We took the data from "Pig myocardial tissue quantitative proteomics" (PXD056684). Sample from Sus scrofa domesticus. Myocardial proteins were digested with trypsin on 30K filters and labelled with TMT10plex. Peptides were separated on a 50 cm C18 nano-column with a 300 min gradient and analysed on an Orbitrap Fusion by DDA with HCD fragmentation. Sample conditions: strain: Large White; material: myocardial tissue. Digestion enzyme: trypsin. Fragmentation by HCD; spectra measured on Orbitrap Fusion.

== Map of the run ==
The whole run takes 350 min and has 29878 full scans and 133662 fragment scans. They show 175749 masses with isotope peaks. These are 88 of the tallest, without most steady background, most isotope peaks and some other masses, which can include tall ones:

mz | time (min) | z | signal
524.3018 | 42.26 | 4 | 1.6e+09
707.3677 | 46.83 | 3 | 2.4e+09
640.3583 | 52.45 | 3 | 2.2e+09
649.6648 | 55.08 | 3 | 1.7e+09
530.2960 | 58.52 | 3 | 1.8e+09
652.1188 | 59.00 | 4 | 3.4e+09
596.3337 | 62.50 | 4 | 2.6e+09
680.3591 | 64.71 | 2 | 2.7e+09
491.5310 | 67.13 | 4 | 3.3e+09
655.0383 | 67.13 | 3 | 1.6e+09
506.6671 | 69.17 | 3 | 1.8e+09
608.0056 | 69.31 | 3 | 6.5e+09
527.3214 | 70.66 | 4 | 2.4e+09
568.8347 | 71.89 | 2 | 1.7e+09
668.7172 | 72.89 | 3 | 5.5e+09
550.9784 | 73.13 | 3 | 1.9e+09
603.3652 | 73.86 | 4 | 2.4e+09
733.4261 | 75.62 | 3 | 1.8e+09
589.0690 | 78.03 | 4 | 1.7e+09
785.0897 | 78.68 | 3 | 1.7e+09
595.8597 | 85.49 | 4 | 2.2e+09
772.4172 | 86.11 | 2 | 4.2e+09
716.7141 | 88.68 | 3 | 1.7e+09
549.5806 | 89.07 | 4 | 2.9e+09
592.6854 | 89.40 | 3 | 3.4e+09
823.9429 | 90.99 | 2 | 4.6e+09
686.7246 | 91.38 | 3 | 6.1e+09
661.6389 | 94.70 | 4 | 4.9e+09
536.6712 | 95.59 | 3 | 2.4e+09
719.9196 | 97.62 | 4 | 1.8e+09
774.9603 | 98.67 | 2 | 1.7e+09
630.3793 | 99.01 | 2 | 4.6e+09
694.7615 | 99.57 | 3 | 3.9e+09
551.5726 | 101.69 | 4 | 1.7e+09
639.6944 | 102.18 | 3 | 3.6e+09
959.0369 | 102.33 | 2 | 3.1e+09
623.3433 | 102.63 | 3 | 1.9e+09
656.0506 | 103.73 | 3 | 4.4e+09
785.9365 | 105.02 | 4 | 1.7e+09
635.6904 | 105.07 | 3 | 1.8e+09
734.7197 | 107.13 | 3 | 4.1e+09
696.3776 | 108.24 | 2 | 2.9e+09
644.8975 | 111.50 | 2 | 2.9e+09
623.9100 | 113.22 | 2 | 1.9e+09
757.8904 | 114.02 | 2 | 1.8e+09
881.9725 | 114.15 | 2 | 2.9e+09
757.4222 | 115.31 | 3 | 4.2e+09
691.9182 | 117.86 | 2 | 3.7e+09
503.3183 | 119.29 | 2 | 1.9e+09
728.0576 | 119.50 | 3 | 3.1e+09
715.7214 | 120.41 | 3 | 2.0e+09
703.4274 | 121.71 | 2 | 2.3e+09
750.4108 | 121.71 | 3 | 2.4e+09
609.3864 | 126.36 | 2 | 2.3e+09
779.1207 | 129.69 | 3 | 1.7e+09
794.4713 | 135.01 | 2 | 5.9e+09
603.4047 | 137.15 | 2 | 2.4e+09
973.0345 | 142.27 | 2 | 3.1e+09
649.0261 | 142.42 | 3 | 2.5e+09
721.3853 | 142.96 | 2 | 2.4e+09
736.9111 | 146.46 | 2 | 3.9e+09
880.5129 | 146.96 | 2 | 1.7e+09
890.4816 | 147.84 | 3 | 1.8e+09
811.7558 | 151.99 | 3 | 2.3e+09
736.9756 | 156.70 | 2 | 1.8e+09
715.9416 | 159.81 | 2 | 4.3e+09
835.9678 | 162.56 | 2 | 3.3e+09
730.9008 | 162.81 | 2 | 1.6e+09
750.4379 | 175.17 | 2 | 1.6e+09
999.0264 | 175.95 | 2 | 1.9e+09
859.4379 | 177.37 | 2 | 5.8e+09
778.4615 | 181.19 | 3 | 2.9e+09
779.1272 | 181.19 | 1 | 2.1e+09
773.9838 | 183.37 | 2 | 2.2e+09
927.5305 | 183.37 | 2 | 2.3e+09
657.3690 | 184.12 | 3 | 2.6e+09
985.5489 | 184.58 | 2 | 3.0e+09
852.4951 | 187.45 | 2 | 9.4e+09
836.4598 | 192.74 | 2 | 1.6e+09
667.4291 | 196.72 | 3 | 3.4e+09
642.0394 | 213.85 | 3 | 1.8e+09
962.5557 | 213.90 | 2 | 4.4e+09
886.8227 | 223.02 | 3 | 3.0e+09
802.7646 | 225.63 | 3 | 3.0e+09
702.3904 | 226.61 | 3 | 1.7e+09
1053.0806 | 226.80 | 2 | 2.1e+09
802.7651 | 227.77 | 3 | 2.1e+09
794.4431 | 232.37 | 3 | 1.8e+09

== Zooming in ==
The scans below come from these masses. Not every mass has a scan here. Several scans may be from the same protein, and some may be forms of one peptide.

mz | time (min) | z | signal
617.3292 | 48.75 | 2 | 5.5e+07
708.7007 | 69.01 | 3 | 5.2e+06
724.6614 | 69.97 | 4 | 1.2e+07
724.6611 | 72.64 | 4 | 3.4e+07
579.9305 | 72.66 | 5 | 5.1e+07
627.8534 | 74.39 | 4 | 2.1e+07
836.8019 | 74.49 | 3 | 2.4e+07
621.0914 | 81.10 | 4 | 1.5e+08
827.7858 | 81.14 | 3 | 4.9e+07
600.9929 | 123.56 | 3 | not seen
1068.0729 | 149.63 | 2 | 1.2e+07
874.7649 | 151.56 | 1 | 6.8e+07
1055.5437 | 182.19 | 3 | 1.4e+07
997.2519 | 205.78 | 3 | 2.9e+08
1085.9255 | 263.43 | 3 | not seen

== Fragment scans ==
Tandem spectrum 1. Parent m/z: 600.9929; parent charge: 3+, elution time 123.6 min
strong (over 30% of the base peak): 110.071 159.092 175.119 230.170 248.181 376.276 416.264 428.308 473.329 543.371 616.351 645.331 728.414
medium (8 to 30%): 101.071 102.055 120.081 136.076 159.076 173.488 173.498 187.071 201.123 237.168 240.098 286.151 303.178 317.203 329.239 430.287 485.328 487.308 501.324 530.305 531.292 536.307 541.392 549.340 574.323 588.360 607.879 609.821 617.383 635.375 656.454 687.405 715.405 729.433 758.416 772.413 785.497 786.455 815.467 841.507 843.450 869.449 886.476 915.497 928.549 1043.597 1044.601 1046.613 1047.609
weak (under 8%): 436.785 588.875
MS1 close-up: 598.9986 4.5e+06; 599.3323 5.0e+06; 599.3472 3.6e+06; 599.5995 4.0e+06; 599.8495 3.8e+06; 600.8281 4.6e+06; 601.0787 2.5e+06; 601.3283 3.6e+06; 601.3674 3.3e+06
Candidate sequences:
* [+229.1629]-SVAELGEQIDNLQR (confidence 0.99)
From: Myosin-7 (MYH7, P79293) (or a close relative)
Marked peaks: Q immonium (101.071), E immonium (102.055), y1 (175.119), intact tag (230.170), y2-NH3 (286.151), y2 (303.178), b1 (317.203), b3 (487.308), y4 (530.305), a4 (588.360), b4 (616.351), y5 (645.331), b5 (729.433), y6 (758.416), b6 (786.455), y7-NH3 (869.449), y7 (886.476), b7 (915.497)

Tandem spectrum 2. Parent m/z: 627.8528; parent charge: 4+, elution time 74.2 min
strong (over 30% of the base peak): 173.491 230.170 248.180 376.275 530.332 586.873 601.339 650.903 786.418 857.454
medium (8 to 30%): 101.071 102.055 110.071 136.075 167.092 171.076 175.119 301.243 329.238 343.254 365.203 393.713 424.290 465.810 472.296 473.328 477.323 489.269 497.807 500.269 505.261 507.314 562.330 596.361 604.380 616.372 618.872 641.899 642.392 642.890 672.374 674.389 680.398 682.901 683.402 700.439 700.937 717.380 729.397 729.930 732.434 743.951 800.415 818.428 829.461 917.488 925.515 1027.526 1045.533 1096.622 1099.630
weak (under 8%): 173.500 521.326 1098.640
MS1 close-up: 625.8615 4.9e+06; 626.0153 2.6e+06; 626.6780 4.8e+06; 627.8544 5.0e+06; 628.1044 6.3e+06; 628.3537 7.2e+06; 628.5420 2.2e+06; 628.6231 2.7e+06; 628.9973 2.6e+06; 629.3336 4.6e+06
Candidate sequences:
* [+229.1629]-LEEAGGATSVQIEM[+15.9949]NK[+229.1629]K[+229.1629] (confidence 0.99)
From: Myosin-7 (MYH7, P79293)
Marked peaks: Q immonium (101.071), E immonium (102.055), intact tag (230.170), b1 (343.254), y1 (376.275), y3^2+ (424.290), y4-CH4SO^2+ (465.810), b2 (472.296), y4^2+ (497.807), y5-CH4SO^2+ (530.332), y5^2+ (562.330), y6-CH4SO^2+ (586.873), b3 (601.339), y6^2+ (618.872), y7-CH4SO^2+ (650.903), b4 (672.374), y7-NH3^2+ (674.389), y7^2+ (682.901), y7^2+ 13C (683.402), y8-CH4SO^2+ (700.439), y8-CH4SO^2+ 13C (700.937), b5 (729.397), y8^2+ (732.434), b6 (786.418), a7 (829.461), b7 (857.454), b9-H2O (1027.526), b9 (1045.533)

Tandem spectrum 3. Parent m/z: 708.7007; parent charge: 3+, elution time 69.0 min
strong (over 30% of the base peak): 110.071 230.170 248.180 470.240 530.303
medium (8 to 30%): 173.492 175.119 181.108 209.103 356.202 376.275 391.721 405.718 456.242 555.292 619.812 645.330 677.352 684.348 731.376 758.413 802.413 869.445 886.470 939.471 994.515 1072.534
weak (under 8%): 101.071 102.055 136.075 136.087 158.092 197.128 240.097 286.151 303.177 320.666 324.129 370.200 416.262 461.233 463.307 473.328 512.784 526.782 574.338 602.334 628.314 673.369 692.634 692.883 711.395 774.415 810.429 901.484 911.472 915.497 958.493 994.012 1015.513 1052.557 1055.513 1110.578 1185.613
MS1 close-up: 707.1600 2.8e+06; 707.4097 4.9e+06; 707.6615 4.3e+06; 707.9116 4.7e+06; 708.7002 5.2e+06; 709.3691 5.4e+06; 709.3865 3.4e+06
Relative to scan 1, this peptide measures about 323.12 Da heavier. Shared peaks include scan 1's y1, y2, y4, y5, y6 and y7. Shifted by that mass: that scan's b3 to 810.429 (b6 here), b4 to 939.471 (b7 here), b5 to 1052.557 (b8 here).
Candidate sequences:
* [+229.1629]-HADSVAELGEQIDNLQR (confidence 0.99)
From: Myosin-7 (MYH7, P79293) (or a close relative)
Marked peaks: Q immonium (101.071), E immonium (102.055), H immonium (110.071), y1-NH3 (158.092), y1 (175.119), intact tag (230.170), y2-NH3 (286.151), y2 (303.177), b4^2+ (320.666), b5^2+ (370.200), b6^2+ (405.718), y3 (416.262), int(IDNL) (456.242), b7-H2O^2+ (461.233), b7^2+ (470.240), b8^2+ (526.782), y4 (530.303), b9^2+ (555.292), b10^2+ (619.812), y5 (645.330), y12-H2O^2+ (684.348), b12-H2O^2+ (731.376), y6 (758.413), b6 (810.429), y7-NH3 (869.445), y7 (886.470), a7 (911.472), b7 (939.471), y8 (1015.513), b8 (1052.557), y9-NH3 (1055.513), y9 (1072.534), y10 (1185.613)

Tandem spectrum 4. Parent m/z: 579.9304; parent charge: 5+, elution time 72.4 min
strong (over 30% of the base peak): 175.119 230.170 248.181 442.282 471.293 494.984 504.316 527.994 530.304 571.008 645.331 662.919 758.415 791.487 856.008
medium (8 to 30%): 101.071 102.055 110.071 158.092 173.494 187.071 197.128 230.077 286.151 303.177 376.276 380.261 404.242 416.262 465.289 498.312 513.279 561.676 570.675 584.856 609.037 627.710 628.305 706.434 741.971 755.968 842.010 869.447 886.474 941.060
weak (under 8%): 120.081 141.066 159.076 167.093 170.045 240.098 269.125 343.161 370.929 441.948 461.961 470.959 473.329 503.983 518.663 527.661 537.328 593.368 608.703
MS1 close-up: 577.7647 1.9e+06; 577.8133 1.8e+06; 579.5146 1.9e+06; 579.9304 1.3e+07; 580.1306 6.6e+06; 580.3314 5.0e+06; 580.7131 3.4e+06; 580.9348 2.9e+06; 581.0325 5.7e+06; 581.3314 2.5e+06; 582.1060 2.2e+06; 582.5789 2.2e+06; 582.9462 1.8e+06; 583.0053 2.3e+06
Relative to scan 3, the neutral mass is about 771.54 Da heavier. Recurring here: scan 3's y1, y2, y3, y4, y5, y6 and y7. Moved by the same mass, divided by the ion's charge: scan 3's b4^2+ to 706.434 (b6^2+ here), b5^2+ to 755.968 (b7^2+ here), b6^2+ to 791.487 (b8^2+ here), b7^2+ to 856.008 (b9^2+ here), b9^2+ to 941.060 (b11^2+ here).
Candidate sequences:
* [+229.1629]-K[+229.1629]K[+229.1629]H[+57.0215]ADSVAELGEQIDNLQR (confidence 0.85)
From: Myosin-7 (MYH7, P79293) (or a close relative)
Marked peaks: Q immonium (101.071), E immonium (102.055), H immonium (110.071), y1-NH3 (158.092), int(AD-CO) (159.076), y1 (175.119), int(AD) (187.071), int(DN) (230.077), intact tag (230.170), y2-NH3 (286.151), y2 (303.177), int(IDN) (343.161), b3^3+ (380.261), y3 (416.262), b5^3+ (442.282), b6^3+ (471.293), b7^3+ (504.316), y4-NH3 (513.279), b8^3+ (527.994), y4 (530.304), b9^3+ (571.008), b10^3+ (608.703), b10^3+ 13C (609.037), b11^3+ (627.710), y5-NH3 (628.305), y5 (645.331), b5^2+ (662.919), b6^2+ (706.434), b7^2+ (755.968), y6 (758.415), b8^2+ (791.487), b9^2+ (856.008), y7-NH3 (869.447), y7 (886.474), b11^2+ (941.060)

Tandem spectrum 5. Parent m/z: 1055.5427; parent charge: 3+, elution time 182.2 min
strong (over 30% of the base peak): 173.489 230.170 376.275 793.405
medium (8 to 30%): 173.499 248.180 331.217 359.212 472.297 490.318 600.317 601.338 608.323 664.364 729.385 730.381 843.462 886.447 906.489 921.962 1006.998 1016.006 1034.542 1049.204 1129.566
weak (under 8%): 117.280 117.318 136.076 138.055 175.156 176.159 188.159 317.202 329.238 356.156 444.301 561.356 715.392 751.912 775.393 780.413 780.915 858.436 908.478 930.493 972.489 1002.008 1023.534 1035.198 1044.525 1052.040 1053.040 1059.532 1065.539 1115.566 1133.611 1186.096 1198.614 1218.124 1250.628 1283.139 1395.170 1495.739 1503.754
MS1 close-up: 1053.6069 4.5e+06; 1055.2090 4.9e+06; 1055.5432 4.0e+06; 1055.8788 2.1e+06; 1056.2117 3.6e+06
Candidate sequences: none found

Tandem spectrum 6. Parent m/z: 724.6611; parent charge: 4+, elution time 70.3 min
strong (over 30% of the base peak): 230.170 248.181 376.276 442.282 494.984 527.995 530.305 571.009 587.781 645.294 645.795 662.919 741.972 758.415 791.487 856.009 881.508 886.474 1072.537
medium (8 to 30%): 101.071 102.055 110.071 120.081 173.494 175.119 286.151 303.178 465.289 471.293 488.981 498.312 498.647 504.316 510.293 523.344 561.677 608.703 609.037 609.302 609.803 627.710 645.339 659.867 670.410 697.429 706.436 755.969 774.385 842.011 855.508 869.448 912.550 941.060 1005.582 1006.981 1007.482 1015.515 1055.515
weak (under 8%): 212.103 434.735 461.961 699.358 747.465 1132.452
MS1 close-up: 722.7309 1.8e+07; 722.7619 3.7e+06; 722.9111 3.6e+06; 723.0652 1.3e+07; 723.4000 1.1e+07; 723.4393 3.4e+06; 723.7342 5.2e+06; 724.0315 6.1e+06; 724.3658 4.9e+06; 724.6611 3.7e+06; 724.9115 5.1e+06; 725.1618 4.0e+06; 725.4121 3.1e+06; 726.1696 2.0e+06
The same neutral mass as scan 4, in a different charge state, but 2 min earlier. Shared peaks include that scan's b10^3+, b11^2+, b11^3+, y1, y2, y4, y6 and y7.
Candidate sequences:
* [+229.1629]-K[+229.1629]K[+229.1629]H[+57.0215]ADSVAELGEQIDNLQR (confidence 0.75)
From: Myosin-7 (MYH7, P79293) (or a close relative), if the peptide is right
Marked peaks: Q immonium (101.071), E immonium (102.055), H immonium (110.071), y1 (175.119), intact tag (230.170), y2-NH3 (286.151), y2 (303.178), y7-H2O^2+ (434.735), b5^3+ (442.282), b6^3+ (471.293), b7^3+ (504.316), b8^3+ (527.995), y4 (530.305), b9^3+ (571.009), b10^3+ (608.703), b10^3+ 13C (609.037), b11^3+ (627.710), b5^2+ (662.919), b6-H2O^2+ (697.429), b6^2+ (706.436), b7^2+ (755.969), y6 (758.415), b8^2+ (791.487), b9^2+ (856.009), y7-NH3 (869.448), y7 (886.474), b10^2+ (912.550), b11^2+ (941.060), b12^2+ (1005.582), y8 (1015.515), y9-NH3 (1055.515), y9 (1072.537)

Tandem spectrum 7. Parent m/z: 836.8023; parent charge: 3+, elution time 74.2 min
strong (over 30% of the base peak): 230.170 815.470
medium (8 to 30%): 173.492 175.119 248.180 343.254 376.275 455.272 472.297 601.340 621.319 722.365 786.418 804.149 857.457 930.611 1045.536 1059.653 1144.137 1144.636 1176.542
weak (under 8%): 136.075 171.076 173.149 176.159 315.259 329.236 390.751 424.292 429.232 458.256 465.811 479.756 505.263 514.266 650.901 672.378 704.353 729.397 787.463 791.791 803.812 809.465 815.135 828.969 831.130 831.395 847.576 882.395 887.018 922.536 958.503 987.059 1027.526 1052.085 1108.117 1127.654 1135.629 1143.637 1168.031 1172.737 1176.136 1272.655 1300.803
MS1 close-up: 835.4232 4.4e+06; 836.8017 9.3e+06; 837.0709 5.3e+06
The same neutral mass as scan 2, at another charge and at about the same time. The peaks in common include that scan's b3, b4, b5, b6, b7, b9, y1 and y3^2+.
Candidate sequences:
* [+229.1629]-LEEAGGATSVQIEM[+15.9949]NK[+229.1629]K[+229.1629] (confidence 0.99)
From: Myosin-7 (MYH7, P79293)
Marked peaks: intact tag (230.170), a1 (315.259), b1 (343.254), y1 (376.275), y3^2+ (424.292), b2 (472.297), b3 (601.340), b4 (672.378), b5 (729.397), b6 (786.418), precursor-CH4SO^3+ (815.470), precursor-NH3^3+ (831.130), y3 (847.576), b7 (857.457), y4-CH4SO (930.611), b8 (958.503), b9-H2O (1027.526), b9 (1045.536), y5-CH4SO (1059.653), y6-CH4SO (1172.737), b11 (1272.655), y7-CH4SO (1300.803)

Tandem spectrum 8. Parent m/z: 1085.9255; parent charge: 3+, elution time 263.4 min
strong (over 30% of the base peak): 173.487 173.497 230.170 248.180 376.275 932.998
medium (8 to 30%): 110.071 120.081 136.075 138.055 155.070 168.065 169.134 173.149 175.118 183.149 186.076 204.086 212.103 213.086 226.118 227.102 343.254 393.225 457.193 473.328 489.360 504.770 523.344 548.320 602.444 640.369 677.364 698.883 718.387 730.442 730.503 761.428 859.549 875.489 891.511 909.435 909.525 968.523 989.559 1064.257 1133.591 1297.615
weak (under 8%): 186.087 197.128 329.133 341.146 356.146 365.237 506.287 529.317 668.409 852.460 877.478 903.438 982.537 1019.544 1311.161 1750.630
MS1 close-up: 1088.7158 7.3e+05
Candidate sequences:
* [+229.1629]-EK[+72.0211]SEFK[+229.1629]LELDDVTSNMEQIIK[+229.1629] (confidence 0.25)
From: Myosin-7 (MYH7, P79293), if the peptide is right
Marked peaks: F immonium (120.081), intact tag (230.170), y1 (376.275), y2 (489.360), y3 (602.444), b6^2+ (640.369), y4 (730.503), b8^2+ (761.428), y5 (859.549), b10^2+ (875.489), b11^2+ (932.998), b12^2+ (982.537), b15^2+ (1133.591)

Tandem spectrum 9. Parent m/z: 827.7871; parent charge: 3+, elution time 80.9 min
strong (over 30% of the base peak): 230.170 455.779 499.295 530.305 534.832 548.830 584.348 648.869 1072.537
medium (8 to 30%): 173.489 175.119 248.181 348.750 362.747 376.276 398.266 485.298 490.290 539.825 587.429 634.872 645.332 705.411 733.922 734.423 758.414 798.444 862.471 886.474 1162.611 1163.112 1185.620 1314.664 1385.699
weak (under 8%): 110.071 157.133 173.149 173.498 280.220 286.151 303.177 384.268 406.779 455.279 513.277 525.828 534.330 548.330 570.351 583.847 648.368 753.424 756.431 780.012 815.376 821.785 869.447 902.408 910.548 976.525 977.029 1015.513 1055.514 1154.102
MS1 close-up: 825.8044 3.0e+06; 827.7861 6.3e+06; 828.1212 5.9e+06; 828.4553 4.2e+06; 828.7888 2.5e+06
Compared with scan 3, the neutral mass is about 357.26 Da heavier. The peaks in common include scan 3's y2, y4, y5, y6, y7, y8, y9 and y10. Shifted by that mass, divided by the ion's charge: that scan's b4^2+ to 499.295 (b5^2+ here), b5^2+ to 548.830 (b6^2+ here), b6^2+ to 584.348 (b7^2+ here), b7^2+ to 648.869 (b8^2+ here), b8^2+ to 705.411 (b9^2+ here).
Candidate sequences:
* [+229.1629]-K[+229.1629]HADSVAELGEQIDNLQR (confidence 0.99)
From: Myosin-7 (MYH7, P79293) (or a close relative)
Marked peaks: H immonium (110.071), y1 (175.119), intact tag (230.170), y2-NH3 (286.151), y2 (303.177), b2^2+ (362.747), b3^2+ (398.266), b4^2+ (455.779), b5-H2O^2+ (490.290), b5^2+ (499.295), y4-NH3 (513.277), y4 (530.305), b6-H2O^2+ (539.825), b6^2+ (548.830), b7^2+ (584.348), b1 (587.429), y5 (645.332), b8^2+ (648.869), b9^2+ (705.411), b10^2+ (733.922), b10^2+ 13C (734.423), y6 (758.414), b11^2+ (798.444), precursor-H2O^3+ (821.785), b12^2+ (862.471), y7-NH3 (869.447), y7 (886.474), b4 (910.548), b14^2+ (976.525), b14^2+ 13C (977.029), y8 (1015.513), y9-NH3 (1055.514), y9 (1072.537), y10 (1185.620), y11 (1314.664), y12 (1385.699)

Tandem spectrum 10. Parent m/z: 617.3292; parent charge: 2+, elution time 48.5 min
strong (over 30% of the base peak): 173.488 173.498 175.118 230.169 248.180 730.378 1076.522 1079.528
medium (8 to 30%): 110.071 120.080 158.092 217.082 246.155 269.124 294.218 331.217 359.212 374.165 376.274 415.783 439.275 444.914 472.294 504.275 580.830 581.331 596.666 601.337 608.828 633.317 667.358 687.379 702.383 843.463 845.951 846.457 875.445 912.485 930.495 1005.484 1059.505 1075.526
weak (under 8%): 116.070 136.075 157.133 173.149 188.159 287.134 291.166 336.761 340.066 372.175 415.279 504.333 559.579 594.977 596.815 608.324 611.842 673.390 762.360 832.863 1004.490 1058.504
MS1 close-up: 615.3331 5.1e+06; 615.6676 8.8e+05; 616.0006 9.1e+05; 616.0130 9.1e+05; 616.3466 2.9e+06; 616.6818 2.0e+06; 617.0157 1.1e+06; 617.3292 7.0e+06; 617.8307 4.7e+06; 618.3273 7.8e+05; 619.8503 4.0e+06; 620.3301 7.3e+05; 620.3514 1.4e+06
Candidate sequences:
* [+229.1629]-ELEEISER (confidence 0.50)
* [+229.1629]-ELEELSER (confidence 0.50)
I/L variants: identical fragment masses.
From: Myosin-7 (MYH7, P79293) (or a close relative)
Marked peaks (top candidate): y1-NH3 (158.092), y1 (175.118), intact tag (230.169), y2-NH3 (287.134), a1 (331.217), b1 (359.212), int(LEE) (372.175), y3-NH3 (374.165), b2 (472.294), y4 (504.275), b3 (601.337), precursor-H2O^2+ (608.324), precursor-H2O^2+ 13C (608.828), y5 (633.317), a4 (702.383), b4 (730.378), y6 (762.360), b5 (843.463), y7 (875.445), b6-H2O (912.485), b6 (930.495)

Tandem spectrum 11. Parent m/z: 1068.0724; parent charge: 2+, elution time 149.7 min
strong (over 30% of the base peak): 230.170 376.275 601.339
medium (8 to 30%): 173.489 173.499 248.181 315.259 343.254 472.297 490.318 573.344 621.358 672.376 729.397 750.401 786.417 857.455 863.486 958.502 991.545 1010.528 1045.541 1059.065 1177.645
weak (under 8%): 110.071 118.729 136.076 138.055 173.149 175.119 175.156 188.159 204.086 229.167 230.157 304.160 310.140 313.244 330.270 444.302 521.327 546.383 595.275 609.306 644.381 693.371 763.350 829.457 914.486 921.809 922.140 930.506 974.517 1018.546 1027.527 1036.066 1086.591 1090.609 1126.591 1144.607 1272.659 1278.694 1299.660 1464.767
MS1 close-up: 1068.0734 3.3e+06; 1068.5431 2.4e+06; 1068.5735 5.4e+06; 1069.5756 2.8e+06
Relative to scan 2, this peptide measures about 373.25 Da lighter. Shared peaks include scan 2's b2, b3, b4, b5, b6, b7, b9 and y1.
Candidate sequences:
* [+229.1629]-LEEAGGATSVQIEMNK[+229.1629] (confidence 0.99)
From: Myosin-7 (MYH7, P79293)
Marked peaks: intact tag (230.170), a1 (315.259), b1 (343.254), y1 (376.275), a2 (444.302), b2 (472.297), y2 (490.318), a3 (573.344), b3 (601.339), y3 (621.358), a4 (644.381), b4 (672.376), b5 (729.397), y4 (750.401), b6 (786.417), a7 (829.457), b7 (857.455), y5 (863.486), a8 (930.506), b8 (958.502), y6-NH3 (974.517), y6 (991.545), b9-H2O (1027.527), b9 (1045.541), precursor-H2O^2+ (1059.065), y7 (1090.609), b10-H2O (1126.591), b10 (1144.607), y8 (1177.645), b11 (1272.659), y9 (1278.694)

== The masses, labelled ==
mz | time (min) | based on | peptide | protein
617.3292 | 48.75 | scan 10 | [+229.1629]-ELEEISER (I or L uncertain) | MYH7 (or a close relative)
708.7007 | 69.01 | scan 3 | [+229.1629]-HADSVAELGEQIDNLQR | MYH7 (or a close relative)
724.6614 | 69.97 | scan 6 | [+229.1629]-K[+229.1629]K[+229.1629]H[+57.0215]ADSVAELGEQIDNLQR (uncertain) | MYH7 (or a close relative), if the peptide is right
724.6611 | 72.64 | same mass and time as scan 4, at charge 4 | [+229.1629]-K[+229.1629]K[+229.1629]H[+57.0215]ADSVAELGEQIDNLQR | MYH7 (or a close relative)
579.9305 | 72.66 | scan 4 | [+229.1629]-K[+229.1629]K[+229.1629]H[+57.0215]ADSVAELGEQIDNLQR | MYH7 (or a close relative)
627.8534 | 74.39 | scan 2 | [+229.1629]-LEEAGGATSVQIEM[+15.9949]NK[+229.1629]K[+229.1629] | MYH7
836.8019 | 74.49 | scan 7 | [+229.1629]-LEEAGGATSVQIEM[+15.9949]NK[+229.1629]K[+229.1629] | MYH7
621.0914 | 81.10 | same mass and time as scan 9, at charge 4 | [+229.1629]-K[+229.1629]HADSVAELGEQIDNLQR | MYH7 (or a close relative)
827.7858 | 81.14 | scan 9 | [+229.1629]-K[+229.1629]HADSVAELGEQIDNLQR | MYH7 (or a close relative)
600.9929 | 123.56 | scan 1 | [+229.1629]-SVAELGEQIDNLQR | MYH7 (or a close relative)
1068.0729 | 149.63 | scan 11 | [+229.1629]-LEEAGGATSVQIEMNK[+229.1629] | MYH7
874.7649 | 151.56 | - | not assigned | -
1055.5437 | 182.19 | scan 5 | not assigned | -
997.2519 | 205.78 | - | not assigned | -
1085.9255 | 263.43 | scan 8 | [+229.1629]-EK[+72.0211]SEFK[+229.1629]LELDDVTSNMEQIIK[+229.1629] (only a guess) | MYH7, if the peptide is right

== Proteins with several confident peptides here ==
- Scans 1, 2, 3, 4, 7, 9, 10 and 11: 7 peptides of Myosin-7 (MYH7, P79293). These scans cover residues 1142-1166 and 1194-1212 of its 1935 residues. 5 of the peptides could also come from a close relative. Scans 6 and 8 may belong here too.